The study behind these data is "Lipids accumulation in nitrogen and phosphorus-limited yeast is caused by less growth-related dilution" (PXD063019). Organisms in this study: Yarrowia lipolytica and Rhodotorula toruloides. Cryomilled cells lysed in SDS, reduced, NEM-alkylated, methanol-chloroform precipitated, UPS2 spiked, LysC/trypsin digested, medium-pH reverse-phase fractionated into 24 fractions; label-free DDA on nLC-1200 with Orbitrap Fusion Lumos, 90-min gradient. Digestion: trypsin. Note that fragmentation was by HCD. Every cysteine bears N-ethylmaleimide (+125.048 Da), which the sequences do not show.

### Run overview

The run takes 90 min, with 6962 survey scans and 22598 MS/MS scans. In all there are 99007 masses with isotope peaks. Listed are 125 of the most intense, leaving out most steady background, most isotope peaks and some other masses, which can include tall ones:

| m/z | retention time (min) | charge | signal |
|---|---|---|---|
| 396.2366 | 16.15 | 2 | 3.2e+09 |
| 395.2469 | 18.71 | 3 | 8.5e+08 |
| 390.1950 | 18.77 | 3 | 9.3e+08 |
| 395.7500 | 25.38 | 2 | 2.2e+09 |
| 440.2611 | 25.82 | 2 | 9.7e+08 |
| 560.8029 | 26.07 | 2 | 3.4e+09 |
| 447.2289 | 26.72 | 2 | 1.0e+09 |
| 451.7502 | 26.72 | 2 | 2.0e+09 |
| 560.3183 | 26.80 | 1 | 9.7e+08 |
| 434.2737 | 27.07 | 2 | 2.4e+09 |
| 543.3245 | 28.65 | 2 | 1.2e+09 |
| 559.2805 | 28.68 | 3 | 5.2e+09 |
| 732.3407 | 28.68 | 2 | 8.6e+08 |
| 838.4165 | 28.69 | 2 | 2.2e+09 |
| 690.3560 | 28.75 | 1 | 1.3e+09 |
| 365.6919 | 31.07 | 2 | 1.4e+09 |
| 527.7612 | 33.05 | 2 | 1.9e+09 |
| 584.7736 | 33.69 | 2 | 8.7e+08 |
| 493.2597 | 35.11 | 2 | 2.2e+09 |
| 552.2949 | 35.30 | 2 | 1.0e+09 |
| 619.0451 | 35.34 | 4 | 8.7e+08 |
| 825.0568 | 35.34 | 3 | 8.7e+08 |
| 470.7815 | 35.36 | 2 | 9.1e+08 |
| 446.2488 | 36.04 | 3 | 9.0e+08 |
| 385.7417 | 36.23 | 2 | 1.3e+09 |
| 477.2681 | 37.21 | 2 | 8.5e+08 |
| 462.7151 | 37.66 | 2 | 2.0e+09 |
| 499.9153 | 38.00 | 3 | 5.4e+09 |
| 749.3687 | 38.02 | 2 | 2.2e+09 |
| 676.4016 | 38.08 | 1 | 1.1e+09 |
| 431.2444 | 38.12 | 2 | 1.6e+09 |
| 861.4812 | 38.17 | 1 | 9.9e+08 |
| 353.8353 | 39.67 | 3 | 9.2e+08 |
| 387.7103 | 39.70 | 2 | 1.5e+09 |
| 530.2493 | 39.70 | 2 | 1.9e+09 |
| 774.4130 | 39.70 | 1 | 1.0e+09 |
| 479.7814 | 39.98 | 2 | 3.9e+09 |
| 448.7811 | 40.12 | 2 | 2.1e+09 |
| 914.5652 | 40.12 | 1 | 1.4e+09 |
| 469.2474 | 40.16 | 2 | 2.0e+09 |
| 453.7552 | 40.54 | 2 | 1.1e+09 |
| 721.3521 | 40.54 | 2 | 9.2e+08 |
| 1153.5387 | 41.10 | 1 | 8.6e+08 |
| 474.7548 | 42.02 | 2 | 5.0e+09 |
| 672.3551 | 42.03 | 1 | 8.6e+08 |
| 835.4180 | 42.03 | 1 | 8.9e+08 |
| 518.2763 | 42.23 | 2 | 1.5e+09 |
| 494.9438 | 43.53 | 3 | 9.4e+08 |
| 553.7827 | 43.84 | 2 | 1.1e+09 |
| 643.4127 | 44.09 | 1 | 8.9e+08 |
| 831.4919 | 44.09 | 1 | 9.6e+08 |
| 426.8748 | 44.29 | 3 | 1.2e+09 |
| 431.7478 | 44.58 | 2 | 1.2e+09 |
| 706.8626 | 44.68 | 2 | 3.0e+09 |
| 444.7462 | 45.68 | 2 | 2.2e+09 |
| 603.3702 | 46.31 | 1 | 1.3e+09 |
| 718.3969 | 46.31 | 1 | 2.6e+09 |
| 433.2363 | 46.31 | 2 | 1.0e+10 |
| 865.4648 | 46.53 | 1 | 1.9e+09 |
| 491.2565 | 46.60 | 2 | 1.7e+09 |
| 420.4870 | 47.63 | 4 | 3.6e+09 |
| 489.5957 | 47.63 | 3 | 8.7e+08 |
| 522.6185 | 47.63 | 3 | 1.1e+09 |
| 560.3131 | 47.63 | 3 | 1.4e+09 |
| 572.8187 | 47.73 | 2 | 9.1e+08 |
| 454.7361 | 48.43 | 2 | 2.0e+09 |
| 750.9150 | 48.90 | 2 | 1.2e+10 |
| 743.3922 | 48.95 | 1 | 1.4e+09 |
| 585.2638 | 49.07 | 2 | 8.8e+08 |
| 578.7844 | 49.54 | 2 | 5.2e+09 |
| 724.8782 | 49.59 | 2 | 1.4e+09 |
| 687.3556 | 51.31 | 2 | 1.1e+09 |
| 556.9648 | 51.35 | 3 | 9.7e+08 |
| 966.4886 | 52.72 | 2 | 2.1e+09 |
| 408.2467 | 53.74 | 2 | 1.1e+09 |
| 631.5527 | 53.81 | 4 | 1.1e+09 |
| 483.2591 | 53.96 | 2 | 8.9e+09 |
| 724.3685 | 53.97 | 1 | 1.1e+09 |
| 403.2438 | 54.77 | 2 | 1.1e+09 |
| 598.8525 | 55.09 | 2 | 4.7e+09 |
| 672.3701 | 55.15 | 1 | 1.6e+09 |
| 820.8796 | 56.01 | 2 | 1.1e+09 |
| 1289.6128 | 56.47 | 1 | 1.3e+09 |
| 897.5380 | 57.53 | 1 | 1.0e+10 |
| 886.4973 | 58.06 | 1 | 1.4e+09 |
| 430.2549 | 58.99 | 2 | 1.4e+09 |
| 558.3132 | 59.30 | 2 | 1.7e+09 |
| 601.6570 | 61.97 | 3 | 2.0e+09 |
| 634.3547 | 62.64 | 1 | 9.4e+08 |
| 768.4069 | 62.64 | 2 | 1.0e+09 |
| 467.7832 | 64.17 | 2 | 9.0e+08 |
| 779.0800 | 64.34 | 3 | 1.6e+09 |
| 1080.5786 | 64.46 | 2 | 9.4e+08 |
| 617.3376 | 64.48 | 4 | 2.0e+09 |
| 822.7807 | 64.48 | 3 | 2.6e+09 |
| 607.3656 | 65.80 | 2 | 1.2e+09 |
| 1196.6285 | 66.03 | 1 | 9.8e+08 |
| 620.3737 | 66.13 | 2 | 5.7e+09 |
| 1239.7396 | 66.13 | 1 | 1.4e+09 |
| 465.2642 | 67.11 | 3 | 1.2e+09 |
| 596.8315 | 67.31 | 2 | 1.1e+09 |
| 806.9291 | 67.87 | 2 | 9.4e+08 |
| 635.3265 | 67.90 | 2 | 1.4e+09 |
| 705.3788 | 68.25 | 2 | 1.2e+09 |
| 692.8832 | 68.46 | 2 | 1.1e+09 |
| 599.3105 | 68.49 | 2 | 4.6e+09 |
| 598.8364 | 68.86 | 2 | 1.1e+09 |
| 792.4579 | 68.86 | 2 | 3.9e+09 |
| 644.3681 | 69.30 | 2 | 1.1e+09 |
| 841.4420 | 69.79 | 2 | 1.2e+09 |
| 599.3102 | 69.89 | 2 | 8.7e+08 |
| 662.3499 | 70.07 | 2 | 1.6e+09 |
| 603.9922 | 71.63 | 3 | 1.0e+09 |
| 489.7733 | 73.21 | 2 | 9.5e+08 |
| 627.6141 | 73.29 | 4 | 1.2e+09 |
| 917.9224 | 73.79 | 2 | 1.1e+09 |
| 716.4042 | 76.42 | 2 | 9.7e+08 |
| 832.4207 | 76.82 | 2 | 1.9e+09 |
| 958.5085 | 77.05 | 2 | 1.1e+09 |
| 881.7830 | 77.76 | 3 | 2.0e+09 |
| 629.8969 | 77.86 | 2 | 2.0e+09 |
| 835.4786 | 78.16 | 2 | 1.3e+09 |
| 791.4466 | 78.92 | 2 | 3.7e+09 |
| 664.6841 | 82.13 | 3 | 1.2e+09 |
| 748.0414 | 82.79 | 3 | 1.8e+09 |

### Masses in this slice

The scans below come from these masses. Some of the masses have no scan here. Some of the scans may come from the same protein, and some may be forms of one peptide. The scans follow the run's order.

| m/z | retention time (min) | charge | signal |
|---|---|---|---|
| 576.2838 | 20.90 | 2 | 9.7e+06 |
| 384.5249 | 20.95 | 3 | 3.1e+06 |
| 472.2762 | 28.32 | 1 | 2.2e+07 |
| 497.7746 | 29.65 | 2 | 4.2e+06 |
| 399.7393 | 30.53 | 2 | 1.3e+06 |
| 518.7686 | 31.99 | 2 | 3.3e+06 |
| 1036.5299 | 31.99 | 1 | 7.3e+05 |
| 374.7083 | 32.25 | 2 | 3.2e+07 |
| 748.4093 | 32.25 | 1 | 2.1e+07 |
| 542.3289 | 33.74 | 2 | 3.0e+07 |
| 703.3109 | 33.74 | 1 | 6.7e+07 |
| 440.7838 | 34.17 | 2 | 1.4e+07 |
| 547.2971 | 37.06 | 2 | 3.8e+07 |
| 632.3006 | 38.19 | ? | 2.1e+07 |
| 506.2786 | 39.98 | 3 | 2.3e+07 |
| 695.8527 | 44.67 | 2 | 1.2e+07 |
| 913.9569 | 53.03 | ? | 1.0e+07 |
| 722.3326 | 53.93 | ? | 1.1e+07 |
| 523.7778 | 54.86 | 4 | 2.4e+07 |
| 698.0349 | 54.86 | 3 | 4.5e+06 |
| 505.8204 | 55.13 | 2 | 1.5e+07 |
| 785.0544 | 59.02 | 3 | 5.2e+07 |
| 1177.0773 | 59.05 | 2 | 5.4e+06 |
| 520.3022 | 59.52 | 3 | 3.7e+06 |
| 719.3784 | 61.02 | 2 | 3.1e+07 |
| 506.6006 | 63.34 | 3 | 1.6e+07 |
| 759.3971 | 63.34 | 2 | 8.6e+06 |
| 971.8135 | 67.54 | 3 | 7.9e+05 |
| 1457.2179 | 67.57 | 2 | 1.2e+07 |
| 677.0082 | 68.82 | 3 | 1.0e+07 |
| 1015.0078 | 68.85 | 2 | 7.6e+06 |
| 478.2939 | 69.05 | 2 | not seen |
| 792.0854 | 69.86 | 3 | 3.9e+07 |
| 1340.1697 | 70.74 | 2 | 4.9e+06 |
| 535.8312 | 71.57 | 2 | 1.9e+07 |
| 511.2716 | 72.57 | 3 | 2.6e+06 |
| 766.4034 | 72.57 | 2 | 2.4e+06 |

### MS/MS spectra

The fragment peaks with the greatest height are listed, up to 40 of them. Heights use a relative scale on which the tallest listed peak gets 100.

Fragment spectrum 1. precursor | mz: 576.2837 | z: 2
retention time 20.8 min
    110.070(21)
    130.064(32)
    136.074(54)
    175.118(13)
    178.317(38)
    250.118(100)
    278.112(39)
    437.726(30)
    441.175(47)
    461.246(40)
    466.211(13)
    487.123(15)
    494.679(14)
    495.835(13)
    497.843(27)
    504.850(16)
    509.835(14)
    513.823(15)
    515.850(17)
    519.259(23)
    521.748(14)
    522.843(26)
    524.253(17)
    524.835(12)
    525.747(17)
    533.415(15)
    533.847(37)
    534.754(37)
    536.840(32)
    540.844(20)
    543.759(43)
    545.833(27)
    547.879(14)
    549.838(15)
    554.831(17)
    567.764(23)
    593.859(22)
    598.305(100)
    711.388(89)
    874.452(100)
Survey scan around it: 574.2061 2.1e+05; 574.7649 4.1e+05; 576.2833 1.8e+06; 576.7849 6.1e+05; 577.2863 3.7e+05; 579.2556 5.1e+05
Candidates:
1) NYYLHQSAR - high
Protein: ATP-dependent RNA helicase (RHTO0S_02e02652g, A0A061AME2)
Fragment matches: 598.305 (y5); 874.452 (y7); 250.118 (a2); 711.388 (y6); 136.074 (imm(Y)); 441.175 (b3); 461.246 (y4); 278.112 (b2); 437.726 (y7 2+); 519.259 (y8 2+); 567.764 (parent-NH3 2+); 110.070 (imm(H)); 175.118 (y1)

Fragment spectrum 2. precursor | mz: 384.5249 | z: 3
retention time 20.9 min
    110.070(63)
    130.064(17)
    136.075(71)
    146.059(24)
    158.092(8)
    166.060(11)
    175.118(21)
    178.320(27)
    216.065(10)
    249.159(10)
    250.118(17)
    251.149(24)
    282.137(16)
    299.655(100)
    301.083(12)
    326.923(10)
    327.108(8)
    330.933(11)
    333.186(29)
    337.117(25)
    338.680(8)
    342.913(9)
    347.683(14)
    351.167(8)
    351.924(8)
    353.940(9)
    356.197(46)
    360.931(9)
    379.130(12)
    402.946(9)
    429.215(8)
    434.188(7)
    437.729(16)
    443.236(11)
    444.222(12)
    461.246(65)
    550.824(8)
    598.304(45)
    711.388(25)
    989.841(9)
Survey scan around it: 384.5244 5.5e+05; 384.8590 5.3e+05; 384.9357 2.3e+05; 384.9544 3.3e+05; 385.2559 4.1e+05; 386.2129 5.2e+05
The same neutral mass as scan 1, at another charge and at about the same time. Recurring here: that scan's y1, y4, y5, y6 and y7 2+.
Candidates:
1) NYYLHQSAR - high
Protein: ATP-dependent RNA helicase (RHTO0S_02e02652g, A0A061AME2)
Fragment matches: 299.655 (y5 2+); 136.075 (imm(Y)); 461.246 (y4); 110.070 (imm(H)); 356.197 (y6 2+); 598.304 (y5); 333.186 (y3); 711.388 (y6); 251.149 (int(LH)); 175.118 (y1); 250.118 (a2); 437.729 (y7 2+); 347.683 (y6-NH3 2+); 444.222 (y4-NH3); 443.236 (y4-H2O); 158.092 (y1-NH3); 429.215 (y7-NH3 2+)

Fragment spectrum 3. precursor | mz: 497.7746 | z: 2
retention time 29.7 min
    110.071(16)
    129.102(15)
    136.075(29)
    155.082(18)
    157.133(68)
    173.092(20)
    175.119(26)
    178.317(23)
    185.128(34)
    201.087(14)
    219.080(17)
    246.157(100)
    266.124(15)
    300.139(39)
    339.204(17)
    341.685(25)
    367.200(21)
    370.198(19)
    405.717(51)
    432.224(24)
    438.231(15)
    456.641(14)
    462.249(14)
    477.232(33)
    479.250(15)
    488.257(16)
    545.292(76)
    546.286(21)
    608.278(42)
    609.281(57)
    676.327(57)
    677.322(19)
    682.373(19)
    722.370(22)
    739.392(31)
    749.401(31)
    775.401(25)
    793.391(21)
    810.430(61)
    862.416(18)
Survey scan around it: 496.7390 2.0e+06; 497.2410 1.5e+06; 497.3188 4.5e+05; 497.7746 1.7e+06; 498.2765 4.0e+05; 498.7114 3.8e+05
Candidates: no confident match

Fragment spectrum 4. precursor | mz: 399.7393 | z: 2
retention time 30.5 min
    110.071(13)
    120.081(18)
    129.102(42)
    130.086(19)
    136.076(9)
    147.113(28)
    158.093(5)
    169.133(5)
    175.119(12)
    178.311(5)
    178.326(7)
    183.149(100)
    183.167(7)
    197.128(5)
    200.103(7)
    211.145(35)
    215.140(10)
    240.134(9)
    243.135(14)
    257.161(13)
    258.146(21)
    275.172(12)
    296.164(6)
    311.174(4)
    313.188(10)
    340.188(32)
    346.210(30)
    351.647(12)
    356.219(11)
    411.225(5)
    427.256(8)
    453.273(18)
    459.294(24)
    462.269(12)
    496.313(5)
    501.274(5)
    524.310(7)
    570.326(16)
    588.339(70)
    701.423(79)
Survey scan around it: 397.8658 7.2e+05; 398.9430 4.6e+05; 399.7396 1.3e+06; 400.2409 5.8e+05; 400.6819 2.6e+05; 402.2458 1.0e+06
Candidates:
1) PLELAQK - medium
2) PLEIAQK - very low
The I/L forms fit the peaks equally well.
Protein: DNA ligase (FGENESH: predicted gene_15.148, A0A0K3CUP6)
Fragment matches (first sequence): 183.149 (a2); 701.423 (y6); 588.339 (y5); 129.102 (y1-H2O); 211.145 (b2); 340.188 (b3); 346.210 (y3); 147.113 (y1); 459.294 (y4); 258.146 (y2-NH3); 130.086 (y1-NH3); 453.273 (b4); 570.326 (y5-H2O); 243.135 (int(LE)); 257.161 (y2-H2O); 275.172 (y2); 356.219 (int(LEL)); 215.140 (int(LE-CO)); 313.188 (int(LAQ)); 427.256 (int(LELA)); 200.103 (int(AQ)); 524.310 (b5); 496.313 (a5)

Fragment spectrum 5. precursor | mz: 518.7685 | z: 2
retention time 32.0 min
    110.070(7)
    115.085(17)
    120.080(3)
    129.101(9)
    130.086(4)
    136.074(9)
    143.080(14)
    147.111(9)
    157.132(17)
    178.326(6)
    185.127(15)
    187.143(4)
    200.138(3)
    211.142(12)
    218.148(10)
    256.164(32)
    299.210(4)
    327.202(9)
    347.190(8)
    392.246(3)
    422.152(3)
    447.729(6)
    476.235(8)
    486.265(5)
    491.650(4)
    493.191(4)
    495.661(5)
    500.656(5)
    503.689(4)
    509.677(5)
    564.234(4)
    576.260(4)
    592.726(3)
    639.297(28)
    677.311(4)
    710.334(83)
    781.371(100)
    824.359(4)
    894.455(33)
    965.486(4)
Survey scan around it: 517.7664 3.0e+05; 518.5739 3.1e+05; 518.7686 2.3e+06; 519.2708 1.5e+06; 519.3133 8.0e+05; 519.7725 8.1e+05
Candidates:
1) AALAAYEEAK - high
Protein: BY PROTMAP: gi|342319659|gb|EGU11606.1| WD-repeat-containing protein [Rhodotorula glutinis ATCC 204091] (FGENESH: predicted gene_6.259, A0A0K3CJV1)
Fragment matches: 781.371 (y7); 710.334 (y6); 894.455 (y8); 256.164 (b3); 639.297 (y5); 115.085 (a2); 157.132 (int(AL-CO)); 185.127 (int(AL)); 143.080 (b2); 218.148 (y2); 136.074 (imm(Y)); 129.101 (y1-H2O); 327.202 (b4); 147.111 (y1); 476.235 (y4); 347.190 (y3); 447.729 (y8 2+); 965.486 (y9); 493.191 (int(AYEE)); 130.086 (y1-NH3); 422.152 (int(YEE)); 200.138 (y2-H2O)

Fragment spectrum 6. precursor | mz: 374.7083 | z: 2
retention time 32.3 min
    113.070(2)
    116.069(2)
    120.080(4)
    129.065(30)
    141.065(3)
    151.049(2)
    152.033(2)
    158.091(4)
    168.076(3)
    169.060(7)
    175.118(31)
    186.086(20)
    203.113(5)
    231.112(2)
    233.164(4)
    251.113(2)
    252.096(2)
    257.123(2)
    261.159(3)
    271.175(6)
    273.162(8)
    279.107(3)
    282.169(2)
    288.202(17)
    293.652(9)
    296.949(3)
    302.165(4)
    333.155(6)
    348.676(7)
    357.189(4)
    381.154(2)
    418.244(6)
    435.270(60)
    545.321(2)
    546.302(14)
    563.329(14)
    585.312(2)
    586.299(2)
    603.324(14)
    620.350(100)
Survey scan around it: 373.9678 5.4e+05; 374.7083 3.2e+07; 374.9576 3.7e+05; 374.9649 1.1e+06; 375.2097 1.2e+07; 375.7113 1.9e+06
Candidates:
1) GAGQFLR - high
Protein: BY PROTMAP: gi|342319659|gb|EGU11606.1| WD-repeat-containing protein [Rhodotorula glutinis ATCC 204091] (FGENESH: predicted gene_6.259, A0A0K3CJV1)
Fragment matches: 620.350 (y5); 435.270 (y3); 175.118 (y1); 129.065 (b2); 186.086 (b3); 288.202 (y2); 563.329 (y4); 546.302 (y4-NH3); 603.324 (y5-NH3); 271.175 (y2-NH3); 333.155 (int(GQF)); 418.244 (y3-NH3); 233.164 (int(FL-CO)); 158.091 (a3); 120.080 (imm(F)); 302.165 (y5-NH3 2+); 168.076 (b3-H2O); 261.159 (int(FL)); 545.321 (y4-H2O); 257.123 (int(AGQ)); 282.169 (y4 2+)

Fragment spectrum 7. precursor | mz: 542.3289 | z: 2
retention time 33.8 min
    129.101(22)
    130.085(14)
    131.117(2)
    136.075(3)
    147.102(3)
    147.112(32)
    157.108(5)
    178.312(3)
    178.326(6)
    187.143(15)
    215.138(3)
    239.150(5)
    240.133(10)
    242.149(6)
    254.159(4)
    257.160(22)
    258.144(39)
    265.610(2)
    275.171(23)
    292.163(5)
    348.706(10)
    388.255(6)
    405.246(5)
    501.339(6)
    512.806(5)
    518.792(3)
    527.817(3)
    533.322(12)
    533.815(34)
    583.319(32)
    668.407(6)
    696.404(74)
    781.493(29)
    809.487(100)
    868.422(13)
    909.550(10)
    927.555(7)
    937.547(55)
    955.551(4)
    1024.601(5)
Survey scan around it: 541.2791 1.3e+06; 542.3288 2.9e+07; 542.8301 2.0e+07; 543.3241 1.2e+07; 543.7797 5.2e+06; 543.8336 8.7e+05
Candidates:
1) RPTVELIQK - high
Protein: RHTO0S03e08218g1_1 (RHTO0S_03e08218g, A0A061AL51)
Fragment matches: 809.487 (b7); 696.404 (b6); 937.547 (b8); 258.144 (y2-NH3); 533.815 (parent-NH3 2+); 583.319 (b5); 147.112 (y1); 781.493 (a7); 275.171 (y2); 257.160 (y2-H2O); 129.101 (y1-H2O); 130.085 (y1-NH3); 533.322 (parent-H2O 2+); 909.550 (a8); 348.706 (b6 2+); 927.555 (y8); 668.407 (a6); 242.149 (int(IQ)); 501.339 (y4); 388.255 (y3); 292.163 (b5 2+); 405.246 (b7 2+); 254.159 (b2)

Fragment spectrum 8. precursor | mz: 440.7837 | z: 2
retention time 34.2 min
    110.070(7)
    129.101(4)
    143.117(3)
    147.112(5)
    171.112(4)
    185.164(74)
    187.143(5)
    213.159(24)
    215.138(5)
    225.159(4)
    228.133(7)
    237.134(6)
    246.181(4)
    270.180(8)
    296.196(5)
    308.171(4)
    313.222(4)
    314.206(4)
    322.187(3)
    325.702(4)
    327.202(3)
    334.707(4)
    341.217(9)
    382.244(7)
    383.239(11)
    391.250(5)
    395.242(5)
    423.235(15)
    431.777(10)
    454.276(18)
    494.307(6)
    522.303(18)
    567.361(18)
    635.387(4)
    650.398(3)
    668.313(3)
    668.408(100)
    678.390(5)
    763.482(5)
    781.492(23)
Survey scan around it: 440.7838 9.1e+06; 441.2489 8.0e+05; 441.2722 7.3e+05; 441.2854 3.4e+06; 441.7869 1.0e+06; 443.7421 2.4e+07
Candidates:
1) VLTLAHVK - high
Protein: BY PROTMAP: gi|342319659|gb|EGU11606.1| WD-repeat-containing protein [Rhodotorula glutinis ATCC 204091] (FGENESH: predicted gene_6.259, A0A0K3CJV1)
Fragment matches: 668.408 (y6); 185.164 (a2); 213.159 (b2); 781.492 (y7); 567.361 (y5); 454.276 (y4); 423.235 (int(TLAH)); 383.239 (y3); 431.777 (parent-H2O 2+); 382.244 (y7-H2O 2+); 110.070 (imm(H)); 237.134 (int(HV)); 296.196 (b3-H2O); 391.250 (y7 2+); 763.482 (y7-H2O); 187.143 (int(LT-CO)); 147.112 (y1); 215.138 (int(LT)); 308.171 (int(AHV)); 334.707 (y6 2+); 129.101 (y1-H2O); 325.702 (y6-H2O 2+); 246.181 (y2); 635.387 (b6); 314.206 (b3); 650.398 (y6-H2O); 322.187 (int(LAH))

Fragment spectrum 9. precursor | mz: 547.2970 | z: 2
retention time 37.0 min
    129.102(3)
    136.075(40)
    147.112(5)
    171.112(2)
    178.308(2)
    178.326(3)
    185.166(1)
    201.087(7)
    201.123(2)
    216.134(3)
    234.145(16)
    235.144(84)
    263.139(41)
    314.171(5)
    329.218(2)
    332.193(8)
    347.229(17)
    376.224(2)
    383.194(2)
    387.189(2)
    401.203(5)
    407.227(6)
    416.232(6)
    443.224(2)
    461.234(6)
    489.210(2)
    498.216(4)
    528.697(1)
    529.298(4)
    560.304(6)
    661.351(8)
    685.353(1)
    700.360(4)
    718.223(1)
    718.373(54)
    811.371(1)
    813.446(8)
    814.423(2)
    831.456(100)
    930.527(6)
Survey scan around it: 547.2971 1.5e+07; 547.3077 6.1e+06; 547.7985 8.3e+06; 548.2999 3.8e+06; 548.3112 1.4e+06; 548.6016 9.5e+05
Candidates:
1) YVIGTVEGQK - high
Protein: RHTO0S03e08218g1_1 (RHTO0S_03e08218g, A0A061AL51)
Fragment matches: 831.456 (y8); 235.144 (a2); 718.373 (y7); 263.139 (b2); 136.075 (imm(Y)); 332.193 (y3); 661.351 (y6); 813.446 (y8-H2O); 461.234 (y4); 407.227 (y8-H2O 2+); 930.527 (y9); 416.232 (y8 2+); 560.304 (y5); 147.112 (y1); 700.360 (y7-H2O); 129.102 (y1-H2O); 387.189 (int(GTVE)); 201.123 (int(TV)); 814.423 (y8-NH3); 376.224 (b3); 171.112 (int(IG)); 443.224 (y4-H2O)

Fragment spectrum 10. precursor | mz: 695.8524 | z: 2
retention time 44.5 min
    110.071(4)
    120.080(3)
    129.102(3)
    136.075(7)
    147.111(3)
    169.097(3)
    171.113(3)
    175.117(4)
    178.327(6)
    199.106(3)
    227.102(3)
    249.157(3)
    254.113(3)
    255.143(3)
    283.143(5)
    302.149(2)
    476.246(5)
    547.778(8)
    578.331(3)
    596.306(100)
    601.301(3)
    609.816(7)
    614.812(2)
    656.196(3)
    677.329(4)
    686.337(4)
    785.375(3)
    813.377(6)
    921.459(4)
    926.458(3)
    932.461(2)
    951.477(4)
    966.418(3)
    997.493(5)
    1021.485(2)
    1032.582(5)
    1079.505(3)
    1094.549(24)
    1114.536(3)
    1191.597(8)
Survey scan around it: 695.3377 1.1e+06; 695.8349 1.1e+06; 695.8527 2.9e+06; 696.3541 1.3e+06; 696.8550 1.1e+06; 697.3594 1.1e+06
Candidates:
1) AGAPPAIYEGGPYK - fairly high
Protein: Small rab GTPase Rab7a (FGENESH: predicted gene_6.158, A0A0K3CFT7)
Fragment matches: 596.306 (y11 2+); 1094.549 (y10); 1191.597 (y11); 547.778 (y10 2+); 136.075 (imm(Y)); 813.377 (y7); 997.493 (y9); 578.331 (b7); 147.111 (y1); 169.097 (int(AP)); 926.458 (y8); 129.102 (y1-H2O)

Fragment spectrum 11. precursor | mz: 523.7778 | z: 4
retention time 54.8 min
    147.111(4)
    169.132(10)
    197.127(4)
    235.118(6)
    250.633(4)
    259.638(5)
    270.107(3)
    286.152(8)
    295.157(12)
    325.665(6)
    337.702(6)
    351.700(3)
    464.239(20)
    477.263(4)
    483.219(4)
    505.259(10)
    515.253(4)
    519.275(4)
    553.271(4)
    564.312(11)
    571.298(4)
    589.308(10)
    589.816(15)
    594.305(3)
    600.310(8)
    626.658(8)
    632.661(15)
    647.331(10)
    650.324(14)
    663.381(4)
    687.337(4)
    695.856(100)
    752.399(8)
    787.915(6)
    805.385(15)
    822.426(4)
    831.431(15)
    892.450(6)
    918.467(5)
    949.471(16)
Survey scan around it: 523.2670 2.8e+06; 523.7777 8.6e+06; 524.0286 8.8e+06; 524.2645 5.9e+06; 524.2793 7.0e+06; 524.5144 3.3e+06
Candidates:
1) PVPHSAIPDNYREILQSR - fairly high
Protein: FGENESH: predicted gene_3.195 protein (FGENESH: predicted gene_3.195, A0A0K3CAJ1)
Fragment matches: 695.856 (y11 2+); 464.239 (y11 3+); 831.431 (y14 2+); 589.816 (y9 2+); 632.661 (y16 3+); 295.157 (b6 2+); 589.308 (b6); 169.132 (a2); 647.331 (y10 2+); 752.399 (y12 2+); 600.310 (y15 3+); 286.152 (b6-H2O 2+); 235.118 (int(PH)); 787.915 (y13 2+); 259.638 (b5 2+); 519.275 (parent-H2O 4+); 687.337 (y11-NH3 2+); 571.298 (b6-H2O); 250.633 (b5-H2O 2+); 822.426 (y14-H2O 2+); 197.127 (b2); 351.700 (b7 2+)

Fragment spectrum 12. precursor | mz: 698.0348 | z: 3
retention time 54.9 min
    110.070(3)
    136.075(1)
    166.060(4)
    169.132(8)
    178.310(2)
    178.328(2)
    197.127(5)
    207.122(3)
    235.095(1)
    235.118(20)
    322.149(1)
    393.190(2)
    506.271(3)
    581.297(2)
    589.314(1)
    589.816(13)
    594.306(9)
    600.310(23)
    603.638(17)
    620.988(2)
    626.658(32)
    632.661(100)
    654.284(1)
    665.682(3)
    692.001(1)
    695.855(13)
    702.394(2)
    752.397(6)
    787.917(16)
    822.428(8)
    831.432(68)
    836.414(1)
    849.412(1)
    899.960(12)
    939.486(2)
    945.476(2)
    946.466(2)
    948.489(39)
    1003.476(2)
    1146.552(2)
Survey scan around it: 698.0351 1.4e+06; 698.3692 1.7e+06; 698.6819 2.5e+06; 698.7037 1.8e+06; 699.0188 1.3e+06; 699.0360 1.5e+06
The same neutral mass as scan 11, at another charge and at about the same time. Recurring here: scan 11's b6, y9 2+, y11 2+, y12 2+, y13 2+, y14 2+, y15 3+ and y16 3+.
Candidates:
1) PVPHSAIPDNYREILQSR - fairly high
Protein: FGENESH: predicted gene_3.195 protein (FGENESH: predicted gene_3.195, A0A0K3CAJ1)
Fragment matches: 632.661 (y16 3+); 831.432 (y14 2+); 948.489 (y16 2+); 600.310 (y15 3+); 235.118 (int(PH)); 787.917 (y13 2+); 695.855 (y11 2+); 589.816 (y9 2+); 899.960 (y15 2+); 169.132 (a2); 822.428 (y14-H2O 2+); 752.397 (y12 2+); 197.127 (b2); 506.271 (int(PHSAI)); 110.070 (imm(H)); 207.122 (int(PH-CO)); 665.682 (y17 3+); 581.297 (y9-NH3 2+); 393.190 (int(PHSA)); 939.486 (y16-H2O 2+); 702.394 (b7); 322.149 (int(PHS)); 136.075 (imm(Y)); 589.314 (b6)

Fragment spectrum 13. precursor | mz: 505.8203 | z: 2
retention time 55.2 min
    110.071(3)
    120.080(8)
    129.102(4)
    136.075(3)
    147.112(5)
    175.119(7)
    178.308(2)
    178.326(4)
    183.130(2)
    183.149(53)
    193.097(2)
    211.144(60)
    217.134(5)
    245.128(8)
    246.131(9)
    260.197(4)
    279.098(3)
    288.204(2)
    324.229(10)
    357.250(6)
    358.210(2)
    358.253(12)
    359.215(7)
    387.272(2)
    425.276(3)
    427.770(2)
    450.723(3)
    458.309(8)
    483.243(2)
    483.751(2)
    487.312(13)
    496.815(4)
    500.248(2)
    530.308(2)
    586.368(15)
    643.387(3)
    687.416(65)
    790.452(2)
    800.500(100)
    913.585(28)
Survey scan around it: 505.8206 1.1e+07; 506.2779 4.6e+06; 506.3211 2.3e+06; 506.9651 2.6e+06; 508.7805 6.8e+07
Candidates:
1) PLITQAVIR - high
Protein: RHTO0S03e08218g1_1 (RHTO0S_03e08218g, A0A061AL51)
Fragment matches: 800.500 (y7); 687.416 (y6); 211.144 (b2); 183.149 (a2); 913.585 (y8); 586.368 (y5); 324.229 (b3); 458.309 (y4); 175.119 (y1); 496.815 (parent-H2O 2+); 425.276 (b4); 288.204 (y2); 387.272 (y3)

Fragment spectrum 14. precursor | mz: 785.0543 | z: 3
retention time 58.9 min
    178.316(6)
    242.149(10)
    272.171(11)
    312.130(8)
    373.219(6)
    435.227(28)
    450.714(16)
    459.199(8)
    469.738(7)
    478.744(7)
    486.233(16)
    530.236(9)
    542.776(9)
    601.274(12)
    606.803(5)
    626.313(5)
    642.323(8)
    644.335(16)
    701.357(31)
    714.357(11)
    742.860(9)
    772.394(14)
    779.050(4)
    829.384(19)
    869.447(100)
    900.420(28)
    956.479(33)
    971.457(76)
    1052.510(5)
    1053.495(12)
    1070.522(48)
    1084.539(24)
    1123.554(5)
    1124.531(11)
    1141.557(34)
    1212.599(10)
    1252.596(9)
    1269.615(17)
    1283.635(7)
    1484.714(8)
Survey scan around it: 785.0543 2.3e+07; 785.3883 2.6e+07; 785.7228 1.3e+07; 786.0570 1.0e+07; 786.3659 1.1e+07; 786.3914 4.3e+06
Candidates:
1) SSHFAALDAALQANSPAGPSSTPR - high
Protein: RHTO0S04e11034g1_1 (RHTO0S_04e11034g, A0A061AQL6)
Fragment matches: 869.447 (y9); 971.457 (b10); 1070.522 (y11); 1141.557 (y12); 956.479 (y10); 701.357 (y7); 435.227 (y9 2+); 900.420 (b9); 1084.539 (b11); 829.384 (b8); 1269.615 (y13); 486.233 (b10 2+); 644.335 (y6); 450.714 (b9 2+); 772.394 (y8); 1053.495 (y11-NH3); 601.274 (b6); 1124.531 (y12-NH3); 714.357 (b7); 272.171 (y2); 1212.599 (b12); 242.149 (int(LQ)); 742.860 (b15 2+); 542.776 (b11 2+); 530.236 (b5); 1252.596 (y13-NH3); 459.199 (b4); 642.323 (b13 2+); 312.130 (b3); 1484.714 (b15); 478.744 (y10 2+); 469.738 (y10-H2O 2+); 1283.635 (b13); 373.219 (y3); 1052.510 (y11-H2O); 1123.554 (y12-H2O); 606.803 (b12 2+); 779.050 (parent-H2O 3+)

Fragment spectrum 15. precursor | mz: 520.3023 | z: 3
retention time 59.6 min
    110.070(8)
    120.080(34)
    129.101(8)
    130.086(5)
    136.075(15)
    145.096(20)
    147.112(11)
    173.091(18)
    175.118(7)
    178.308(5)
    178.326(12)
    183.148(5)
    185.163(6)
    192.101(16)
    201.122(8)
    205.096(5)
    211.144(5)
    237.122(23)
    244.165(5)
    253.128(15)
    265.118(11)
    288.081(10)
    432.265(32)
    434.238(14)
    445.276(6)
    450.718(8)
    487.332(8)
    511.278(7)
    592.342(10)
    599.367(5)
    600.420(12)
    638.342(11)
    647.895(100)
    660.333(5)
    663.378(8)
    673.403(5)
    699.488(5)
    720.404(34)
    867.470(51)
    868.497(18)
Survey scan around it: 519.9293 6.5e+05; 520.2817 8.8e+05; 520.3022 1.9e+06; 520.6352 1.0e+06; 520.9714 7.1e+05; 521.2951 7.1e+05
Candidates:
1) YTPLEQQVLALRK - high
Protein: DNA mismatch repair protein MSH3 (AAT19DRAFT_15238, A0A2T0A6M3)
Fragment matches: 647.895 (y11 2+); 432.265 (y11 3+); 237.122 (a2); 136.075 (imm(Y)); 600.420 (y5); 265.118 (b2); 147.112 (y1); 129.101 (y1-H2O); 487.332 (y4); 130.086 (y1-NH3); 699.488 (y6); 599.367 (y10 2+)

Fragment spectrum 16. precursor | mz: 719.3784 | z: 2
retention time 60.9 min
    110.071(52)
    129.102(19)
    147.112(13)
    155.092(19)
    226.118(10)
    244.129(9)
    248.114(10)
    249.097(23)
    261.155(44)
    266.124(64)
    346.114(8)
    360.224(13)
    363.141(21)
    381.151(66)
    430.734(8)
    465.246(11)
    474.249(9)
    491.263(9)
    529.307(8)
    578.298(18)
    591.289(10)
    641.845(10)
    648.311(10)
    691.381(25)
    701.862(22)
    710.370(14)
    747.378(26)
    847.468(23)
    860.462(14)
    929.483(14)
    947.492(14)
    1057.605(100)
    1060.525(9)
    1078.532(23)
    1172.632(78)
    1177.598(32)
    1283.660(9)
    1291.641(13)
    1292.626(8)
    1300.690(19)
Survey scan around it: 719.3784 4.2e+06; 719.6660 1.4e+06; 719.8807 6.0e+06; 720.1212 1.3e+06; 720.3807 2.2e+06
Candidates:
1) HQDPIGVLSMVNK - high
Protein: Spb1 C-terminal domain-domain containing protein (AAT19DRAFT_14186, A0A2T0AAY0)
Fragment matches: 1057.605 (y10); 1172.632 (y11); 381.151 (b3); 266.124 (b2); 110.071 (imm(H)); 261.155 (y2); 1177.598 (b11); 747.378 (b7); 691.381 (y6); 847.468 (y8); 1078.532 (b10); 249.097 (b2-NH3); 363.141 (b3-H2O); 1300.690 (y12); 129.102 (y1-H2O); 578.298 (y5); 929.483 (b9-H2O); 860.462 (b8); 947.492 (b9); 710.370 (parent-H2O 2+); 147.112 (y1); 1291.641 (b12); 360.224 (y3); 465.246 (b9-H2O 2+); 248.114 (b2-H2O); 641.845 (y12-H2O 2+); 591.289 (b5); 648.311 (b6); 1283.660 (y12-NH3); 1060.525 (b10-H2O); 244.129 (y2-NH3); 491.263 (y4); 474.249 (b9 2+); 529.307 (y10 2+); 430.734 (b8 2+)

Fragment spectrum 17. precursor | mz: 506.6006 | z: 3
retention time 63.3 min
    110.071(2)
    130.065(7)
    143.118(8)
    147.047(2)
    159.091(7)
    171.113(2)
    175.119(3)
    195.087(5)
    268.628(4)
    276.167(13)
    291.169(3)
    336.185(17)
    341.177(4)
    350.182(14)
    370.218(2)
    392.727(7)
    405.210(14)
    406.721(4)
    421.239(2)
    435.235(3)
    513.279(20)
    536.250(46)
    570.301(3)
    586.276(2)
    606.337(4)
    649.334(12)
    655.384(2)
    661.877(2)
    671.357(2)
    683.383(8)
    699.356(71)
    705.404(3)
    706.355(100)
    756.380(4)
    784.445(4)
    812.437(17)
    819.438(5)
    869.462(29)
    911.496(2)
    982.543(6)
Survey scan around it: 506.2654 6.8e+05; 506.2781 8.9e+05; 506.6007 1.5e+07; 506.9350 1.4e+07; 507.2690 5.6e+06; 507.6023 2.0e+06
Candidates:
1) IRQDWIGIMETR - high
Protein: FGENESH: predicted gene_3.195 protein (FGENESH: predicted gene_3.195, A0A0K3CAJ1)
Fragment matches: 706.355 (y6); 699.356 (b5); 536.250 (y4); 869.462 (b7); 513.279 (b4); 812.437 (b6); 350.182 (b5 2+); 405.210 (y3); 276.167 (y2); 649.334 (y5); 143.118 (int(IG-CO)); 159.091 (imm(W)); 982.543 (b8); 819.438 (y7); 341.177 (b5-H2O 2+); 784.445 (a6); 406.721 (b6 2+); 268.628 (y4 2+); 435.235 (b7 2+); 175.119 (y1); 171.113 (int(IG)); 671.357 (a5); 586.276 (int(RQDW))

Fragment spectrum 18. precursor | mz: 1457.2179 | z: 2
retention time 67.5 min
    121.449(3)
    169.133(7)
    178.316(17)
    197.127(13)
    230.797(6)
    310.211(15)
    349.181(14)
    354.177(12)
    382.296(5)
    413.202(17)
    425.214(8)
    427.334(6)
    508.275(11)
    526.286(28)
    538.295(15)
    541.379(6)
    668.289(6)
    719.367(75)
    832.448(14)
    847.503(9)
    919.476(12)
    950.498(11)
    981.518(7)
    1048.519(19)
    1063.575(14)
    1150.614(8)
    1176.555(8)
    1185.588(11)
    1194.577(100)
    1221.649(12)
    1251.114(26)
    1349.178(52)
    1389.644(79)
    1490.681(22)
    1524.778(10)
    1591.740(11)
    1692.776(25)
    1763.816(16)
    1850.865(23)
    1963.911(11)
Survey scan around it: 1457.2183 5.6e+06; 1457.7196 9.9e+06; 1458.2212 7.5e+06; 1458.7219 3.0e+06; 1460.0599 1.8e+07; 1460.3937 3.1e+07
Candidates:
1) SEPVLPQQALSATTTPEDESLPSSVSSR - high
Protein: Uncharacterized protein (FGENESH: predicted gene_7.223, A0A0K3CH97)
Fragment matches: 1194.577 (y23 2+); 1389.644 (y13); 719.367 (y7); 1349.178 (y26 2+); 526.286 (b5); 1251.114 (y24 2+); 1692.776 (y16); 1850.865 (y18); 1490.681 (y14); 1048.519 (y10); 413.202 (b4); 1763.816 (y17); 538.295 (int(PQQAL)); 310.211 (int(PVL)); 349.181 (y3); 832.448 (y8); 1063.575 (b10); 197.127 (int(PV)); 1221.649 (b12); 919.476 (y9); 354.177 (int(PQQ)); 1963.911 (y19); 508.275 (b5-H2O); 950.498 (b9); 1185.588 (y23-H2O 2+); 1591.740 (y15); 1524.778 (b15); 425.214 (int(PQQA)); 1150.614 (b11); 169.133 (int(PV-CO))

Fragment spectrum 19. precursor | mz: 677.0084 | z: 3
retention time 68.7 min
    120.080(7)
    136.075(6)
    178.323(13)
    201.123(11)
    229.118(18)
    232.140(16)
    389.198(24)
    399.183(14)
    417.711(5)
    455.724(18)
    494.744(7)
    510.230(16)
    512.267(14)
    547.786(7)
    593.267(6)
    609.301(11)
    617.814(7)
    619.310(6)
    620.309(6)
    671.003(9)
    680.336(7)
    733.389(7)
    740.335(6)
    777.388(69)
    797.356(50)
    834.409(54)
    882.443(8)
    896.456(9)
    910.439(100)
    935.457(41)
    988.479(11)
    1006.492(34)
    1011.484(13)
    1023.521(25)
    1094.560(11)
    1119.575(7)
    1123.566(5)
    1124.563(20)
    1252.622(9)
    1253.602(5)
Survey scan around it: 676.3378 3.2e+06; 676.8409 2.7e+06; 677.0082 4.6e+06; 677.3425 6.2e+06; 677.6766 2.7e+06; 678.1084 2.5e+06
Candidates:
1) HGPTEAFGLIATGPAVYDGR - high
Protein: BY PROTMAP: gi|342319659|gb|EGU11606.1| WD-repeat-containing protein [Rhodotorula glutinis ATCC 204091] (FGENESH: predicted gene_6.259, A0A0K3CJV1)
Fragment matches: 910.439 (b9); 777.388 (y7); 834.409 (y8); 797.356 (b8); 935.457 (y9); 1006.492 (y10); 1023.521 (b10); 389.198 (y7 2+); 455.724 (b9 2+); 232.140 (y2); 510.230 (y4); 512.267 (b10 2+); 399.183 (b8 2+); 988.479 (y10-H2O); 609.301 (y5); 1094.560 (b11); 671.003 (parent-H2O 3+); 1252.622 (b13); 882.443 (a9); 680.336 (y6); 120.080 (imm(F)); 494.744 (y10-H2O 2+); 1119.575 (y11); 547.786 (b11 2+); 617.814 (b13-H2O 2+); 136.075 (imm(Y)); 740.335 (b7); 593.267 (b6); 417.711 (y8 2+)

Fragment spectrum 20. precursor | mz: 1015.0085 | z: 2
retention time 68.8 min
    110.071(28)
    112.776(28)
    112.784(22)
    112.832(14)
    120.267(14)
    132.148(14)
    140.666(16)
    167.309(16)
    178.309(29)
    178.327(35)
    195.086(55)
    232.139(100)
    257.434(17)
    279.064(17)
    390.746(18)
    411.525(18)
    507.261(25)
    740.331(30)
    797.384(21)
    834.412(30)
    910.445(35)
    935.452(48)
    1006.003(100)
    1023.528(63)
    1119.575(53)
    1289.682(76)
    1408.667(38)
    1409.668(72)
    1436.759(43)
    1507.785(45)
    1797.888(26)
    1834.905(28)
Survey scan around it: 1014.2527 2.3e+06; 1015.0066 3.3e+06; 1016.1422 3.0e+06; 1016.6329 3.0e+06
The same neutral mass as scan 19, in a different charge state and at about the same time. The peaks in common include that scan's b7, b9, b10, y2, y8, y9 and y11.
Candidates:
1) HGPTEAFGLIATGPAVYDGR - fairly high
Protein: BY PROTMAP: gi|342319659|gb|EGU11606.1| WD-repeat-containing protein [Rhodotorula glutinis ATCC 204091] (FGENESH: predicted gene_6.259, A0A0K3CJV1)
Fragment matches: 1006.003 (parent-H2O 2+); 232.139 (y2); 1289.682 (y13); 1023.528 (b10); 195.086 (b2); 1119.575 (y11); 935.452 (y9); 1507.785 (y15); 1436.759 (y14); 910.445 (b9); 740.331 (b7); 834.412 (y8); 110.071 (imm(H)); 1834.905 (y18); 1797.888 (b18)

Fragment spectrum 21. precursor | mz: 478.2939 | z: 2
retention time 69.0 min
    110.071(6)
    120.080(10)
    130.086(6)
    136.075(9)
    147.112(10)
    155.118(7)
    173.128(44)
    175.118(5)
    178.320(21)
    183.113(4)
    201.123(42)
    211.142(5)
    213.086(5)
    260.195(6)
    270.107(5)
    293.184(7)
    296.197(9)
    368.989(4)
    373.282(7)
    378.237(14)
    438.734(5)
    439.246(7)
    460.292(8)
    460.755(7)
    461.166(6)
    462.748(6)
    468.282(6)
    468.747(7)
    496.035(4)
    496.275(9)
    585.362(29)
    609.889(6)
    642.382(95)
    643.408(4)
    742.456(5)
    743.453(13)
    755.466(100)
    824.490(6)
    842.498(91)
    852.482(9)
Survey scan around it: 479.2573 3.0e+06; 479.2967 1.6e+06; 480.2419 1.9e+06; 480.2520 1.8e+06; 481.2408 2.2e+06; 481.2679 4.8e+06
Candidates:
1) LSLGPDLLK - high
Protein: DNA mismatch repair protein MSH3 (AAT19DRAFT_15238, A0A2T0A6M3)
Fragment matches: 755.466 (y7); 642.382 (y6); 842.498 (y8); 173.128 (a2); 201.123 (b2); 585.362 (y5); 378.237 (y7 2+); 147.112 (y1); 296.197 (b3-H2O); 373.282 (y3); 293.184 (y5 2+); 468.282 (b5); 824.490 (y8-H2O); 260.195 (y2); 130.086 (y1-NH3); 270.107 (int(GPD)); 213.086 (int(PD)); 183.113 (b2-H2O)

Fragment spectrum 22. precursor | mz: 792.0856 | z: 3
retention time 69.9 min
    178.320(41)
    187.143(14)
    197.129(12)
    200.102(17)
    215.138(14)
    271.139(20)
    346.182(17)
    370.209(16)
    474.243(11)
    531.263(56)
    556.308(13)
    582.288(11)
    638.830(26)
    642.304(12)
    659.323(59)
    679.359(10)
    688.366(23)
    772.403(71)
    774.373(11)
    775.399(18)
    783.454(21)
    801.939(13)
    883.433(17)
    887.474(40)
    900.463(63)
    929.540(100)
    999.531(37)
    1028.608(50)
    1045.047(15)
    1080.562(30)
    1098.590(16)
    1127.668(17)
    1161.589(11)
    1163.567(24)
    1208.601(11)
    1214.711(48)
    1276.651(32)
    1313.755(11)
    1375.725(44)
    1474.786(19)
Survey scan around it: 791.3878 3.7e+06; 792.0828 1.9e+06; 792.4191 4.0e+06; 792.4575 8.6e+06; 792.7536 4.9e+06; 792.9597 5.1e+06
Candidates:
1) LTASLDPHN[Deamidated]GGVLVVQLQGQGGGR - fairly high
Protein: BY PROTMAP: gi|342319659|gb|EGU11606.1| WD-repeat-containing protein [Rhodotorula glutinis ATCC 204091] (FGENESH: predicted gene_6.259, A0A0K3CJV1)
Fragment matches: 772.403 (y8); 900.463 (y9); 659.323 (y7); 531.263 (y6); 1375.725 (b14); 887.474 (y18 2+); 999.531 (y10); 1276.651 (b13); 1080.562 (y22 2+); 638.830 (b13 2+); 1163.567 (b12); 688.366 (b14 2+); 1474.786 (b15); 883.433 (y9-NH3); 346.182 (y4); 1098.590 (y11); 370.209 (int(QLQ)); 1045.047 (y21 2+); 187.143 (a2); 215.138 (b2); 801.939 (b16 2+); 197.129 (b2-H2O); 642.304 (y7-NH3); 474.243 (y5); 582.288 (b12 2+); 679.359 (b14-H2O 2+)

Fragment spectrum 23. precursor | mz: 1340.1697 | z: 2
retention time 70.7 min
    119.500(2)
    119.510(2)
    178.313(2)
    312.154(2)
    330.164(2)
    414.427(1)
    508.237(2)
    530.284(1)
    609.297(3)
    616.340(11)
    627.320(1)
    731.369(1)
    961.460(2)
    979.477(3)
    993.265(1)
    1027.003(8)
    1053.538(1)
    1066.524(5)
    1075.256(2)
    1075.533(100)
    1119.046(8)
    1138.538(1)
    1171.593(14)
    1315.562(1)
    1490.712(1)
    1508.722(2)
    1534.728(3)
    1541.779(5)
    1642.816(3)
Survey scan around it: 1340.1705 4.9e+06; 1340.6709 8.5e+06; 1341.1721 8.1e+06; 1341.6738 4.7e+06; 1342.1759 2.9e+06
Candidates:
1) DLTLSPPPSETPSSVPLTEDPATTAR - fairly high
Protein: Putative kinesin K39 (FGENESH: predicted gene_2.24, A0A0K3C5M6)
Fragment matches: 1075.533 (y21 2+); 1171.593 (y11); 616.340 (y6); 1119.046 (y22 2+); 1027.003 (y20 2+); 1541.779 (y15); 1066.524 (y21-H2O 2+); 1642.816 (y16); 961.460 (y9); 312.154 (b3-H2O); 1508.722 (b15); 508.237 (int(PPPSE)); 330.164 (b3); 731.369 (y7); 530.284 (b5); 1490.712 (b15-H2O)

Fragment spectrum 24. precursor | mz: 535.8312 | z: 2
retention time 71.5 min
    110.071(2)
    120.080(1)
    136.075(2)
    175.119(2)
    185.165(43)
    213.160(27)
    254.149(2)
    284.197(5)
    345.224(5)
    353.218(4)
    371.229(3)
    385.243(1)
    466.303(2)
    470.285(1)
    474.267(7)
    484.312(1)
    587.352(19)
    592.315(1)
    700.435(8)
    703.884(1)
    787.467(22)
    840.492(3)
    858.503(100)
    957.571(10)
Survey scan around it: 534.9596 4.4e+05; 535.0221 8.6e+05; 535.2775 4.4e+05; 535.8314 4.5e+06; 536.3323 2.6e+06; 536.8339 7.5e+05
Candidates:
1) IVASILEGLR - high
Protein: histone deacetylase (AAT19DRAFT_16078, A0A2T0A5N9)
Fragment matches: 858.503 (y8); 185.165 (a2); 213.160 (b2); 787.467 (y7); 587.352 (y5); 957.571 (y9); 700.435 (y6); 474.267 (y4); 345.224 (y3); 284.197 (b3); 353.218 (b4-H2O); 840.492 (y8-H2O); 371.229 (b4); 466.303 (b5-H2O); 175.119 (y1); 385.243 (int(ASIL)); 484.312 (b5); 470.285 (y9-H2O 2+)

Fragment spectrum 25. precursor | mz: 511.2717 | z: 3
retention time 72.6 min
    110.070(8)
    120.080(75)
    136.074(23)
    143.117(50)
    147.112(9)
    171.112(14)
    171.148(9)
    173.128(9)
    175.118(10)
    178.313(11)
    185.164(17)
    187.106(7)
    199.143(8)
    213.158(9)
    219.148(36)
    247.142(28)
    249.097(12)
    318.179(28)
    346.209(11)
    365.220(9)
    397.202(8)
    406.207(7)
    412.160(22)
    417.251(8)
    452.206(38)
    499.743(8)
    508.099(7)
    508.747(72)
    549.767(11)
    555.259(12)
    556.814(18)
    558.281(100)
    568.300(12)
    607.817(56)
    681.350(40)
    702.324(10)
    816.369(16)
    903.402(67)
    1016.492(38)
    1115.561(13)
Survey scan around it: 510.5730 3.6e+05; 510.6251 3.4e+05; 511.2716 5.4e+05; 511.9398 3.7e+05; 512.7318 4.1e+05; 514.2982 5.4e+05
Candidates:
1) GLFVVLSNFNHER - high
Protein: RHTO0S03e08218g1_1 (RHTO0S_03e08218g, A0A061AL51)
Fragment matches: 558.281 (y9 2+); 120.080 (imm(F)); 508.747 (y8 2+); 903.402 (y7); 607.817 (y10 2+); 143.117 (a2); 681.350 (y11 2+); 1016.492 (y8); 452.206 (y7 2+); 219.148 (int(FV-CO)); 247.142 (int(FV)); 318.179 (b3); 185.164 (int(VL-CO)); 816.369 (y6); 171.112 (b2); 1115.561 (y9); 555.259 (y4); 549.767 (y9-NH3 2+); 346.209 (int(FVV)); 175.118 (y1); 702.324 (y5); 213.158 (int(VL)); 171.148 (int(VV-CO)); 199.143 (int(VV)); 110.070 (imm(H)); 417.251 (b4); 499.743 (y8-H2O 2+)

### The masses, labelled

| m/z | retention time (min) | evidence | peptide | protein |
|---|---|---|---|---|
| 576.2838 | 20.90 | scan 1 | NYYLHQSAR | ATP-dependent RNA helicase (A0A061AME2) |
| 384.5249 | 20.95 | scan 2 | NYYLHQSAR | ATP-dependent RNA helicase (A0A061AME2) |
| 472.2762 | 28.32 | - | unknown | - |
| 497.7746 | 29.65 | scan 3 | unknown | - |
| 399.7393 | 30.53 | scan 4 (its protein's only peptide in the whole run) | PLELAQK (I or L uncertain) | DNA ligase (A0A0K3CUP6) (rests on one peptide) |
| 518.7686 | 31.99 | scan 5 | AALAAYEEAK | BY PROTMAP: gi|342319659|gb|EGU11606.1| WD-repeat-containing protein [Rhodotorula glutinis ATCC 204091] (A0A0K3CJV1) |
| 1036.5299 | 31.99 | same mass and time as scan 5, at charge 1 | AALAAYEEAK | BY PROTMAP: gi|342319659|gb|EGU11606.1| WD-repeat-containing protein [Rhodotorula glutinis ATCC 204091] (A0A0K3CJV1) |
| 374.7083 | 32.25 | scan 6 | GAGQFLR | BY PROTMAP: gi|342319659|gb|EGU11606.1| WD-repeat-containing protein [Rhodotorula glutinis ATCC 204091] (A0A0K3CJV1) |
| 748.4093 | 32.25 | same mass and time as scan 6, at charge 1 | GAGQFLR | BY PROTMAP: gi|342319659|gb|EGU11606.1| WD-repeat-containing protein [Rhodotorula glutinis ATCC 204091] (A0A0K3CJV1) |
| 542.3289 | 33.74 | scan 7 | RPTVELIQK | RHTO0S03e08218g1_1 (A0A061AL51) |
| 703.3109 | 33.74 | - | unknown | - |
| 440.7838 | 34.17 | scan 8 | VLTLAHVK | BY PROTMAP: gi|342319659|gb|EGU11606.1| WD-repeat-containing protein [Rhodotorula glutinis ATCC 204091] (A0A0K3CJV1) |
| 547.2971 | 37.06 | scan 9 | YVIGTVEGQK | RHTO0S03e08218g1_1 (A0A061AL51) |
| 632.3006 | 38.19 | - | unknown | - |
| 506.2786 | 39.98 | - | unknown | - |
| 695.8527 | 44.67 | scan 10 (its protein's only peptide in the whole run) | AGAPPAIYEGGPYK | Small rab GTPase Rab7a (A0A0K3CFT7) (rests on one peptide) |
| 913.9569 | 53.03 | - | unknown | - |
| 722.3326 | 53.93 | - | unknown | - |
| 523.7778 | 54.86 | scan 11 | PVPHSAIPDNYREILQSR | FGENESH: predicted gene_3.195 protein (A0A0K3CAJ1) |
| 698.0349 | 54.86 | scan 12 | PVPHSAIPDNYREILQSR | FGENESH: predicted gene_3.195 protein (A0A0K3CAJ1) |
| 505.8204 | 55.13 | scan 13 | PLITQAVIR | RHTO0S03e08218g1_1 (A0A061AL51) |
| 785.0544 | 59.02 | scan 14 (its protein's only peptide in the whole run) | SSHFAALDAALQANSPAGPSSTPR | RHTO0S04e11034g1_1 (A0A061AQL6) (rests on one peptide) |
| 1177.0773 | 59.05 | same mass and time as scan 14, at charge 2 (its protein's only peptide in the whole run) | SSHFAALDAALQANSPAGPSSTPR | RHTO0S04e11034g1_1 (A0A061AQL6) (rests on one peptide) |
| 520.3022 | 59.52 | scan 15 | YTPLEQQVLALRK | DNA mismatch repair protein MSH3 (A0A2T0A6M3) |
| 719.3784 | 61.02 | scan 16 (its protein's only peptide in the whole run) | HQDPIGVLSMVNK | Spb1 C-terminal domain-domain containing protein (A0A2T0AAY0) (rests on one peptide) |
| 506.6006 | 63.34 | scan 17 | IRQDWIGIMETR | FGENESH: predicted gene_3.195 protein (A0A0K3CAJ1) |
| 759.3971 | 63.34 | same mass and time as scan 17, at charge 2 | IRQDWIGIMETR | FGENESH: predicted gene_3.195 protein (A0A0K3CAJ1) |
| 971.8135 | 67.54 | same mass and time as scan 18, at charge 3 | SEPVLPQQALSATTTPEDESLPSSVSSR | Uncharacterized protein (A0A0K3CH97) |
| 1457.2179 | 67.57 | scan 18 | SEPVLPQQALSATTTPEDESLPSSVSSR | Uncharacterized protein (A0A0K3CH97) |
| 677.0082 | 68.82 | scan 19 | HGPTEAFGLIATGPAVYDGR | BY PROTMAP: gi|342319659|gb|EGU11606.1| WD-repeat-containing protein [Rhodotorula glutinis ATCC 204091] (A0A0K3CJV1) |
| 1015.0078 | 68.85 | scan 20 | HGPTEAFGLIATGPAVYDGR | BY PROTMAP: gi|342319659|gb|EGU11606.1| WD-repeat-containing protein [Rhodotorula glutinis ATCC 204091] (A0A0K3CJV1) |
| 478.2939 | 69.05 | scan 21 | LSLGPDLLK | DNA mismatch repair protein MSH3 (A0A2T0A6M3) |
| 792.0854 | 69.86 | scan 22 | LTASLDPHN[Deamidated]GGVLVVQLQGQGGGR | BY PROTMAP: gi|342319659|gb|EGU11606.1| WD-repeat-containing protein [Rhodotorula glutinis ATCC 204091] (A0A0K3CJV1) |
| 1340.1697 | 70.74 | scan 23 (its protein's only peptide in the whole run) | DLTLSPPPSETPSSVPLTEDPATTAR | Putative kinesin K39 (A0A0K3C5M6) (rests on one peptide) |
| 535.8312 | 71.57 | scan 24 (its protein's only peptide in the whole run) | IVASILEGLR | histone deacetylase (A0A2T0A5N9) (rests on one peptide) |
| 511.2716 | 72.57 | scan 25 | GLFVVLSNFNHER | RHTO0S03e08218g1_1 (A0A061AL51) |
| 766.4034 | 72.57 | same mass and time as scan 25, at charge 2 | GLFVVLSNFNHER | RHTO0S03e08218g1_1 (A0A061AL51) |

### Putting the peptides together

- Scans 5, 6, 8, 19, 20 and 22: 5 peptides of BY PROTMAP: gi|342319659|gb|EGU11606.1| WD-repeat-containing protein [Rhodotorula glutinis ATCC 204091] (FGENESH: predicted gene_6.259, A0A0K3CJV1). These scans cover residues 7-26, 584-591, 826-835 and 1427-1457 of its 2125 residues.
- Scans 7, 9, 13 and 25: 4 peptides of RHTO0S03e08218g1_1 (RHTO0S_03e08218g, A0A061AL51). These scans cover residues 94-103, 166-174, 368-380 and 411-419 of its 532 residues.
- Scans 11, 12 and 17: 2 peptides of FGENESH: predicted gene_3.195 protein (FGENESH: predicted gene_3.195, A0A0K3CAJ1). These scans cover residues 2-19 and 23-34 of its 81 residues.
- Scans 15 and 21: 2 peptides of DNA mismatch repair protein MSH3 (AAT19DRAFT_15238, A0A2T0A6M3). These scans cover residues 132-140 and 235-247 of its 1205 residues.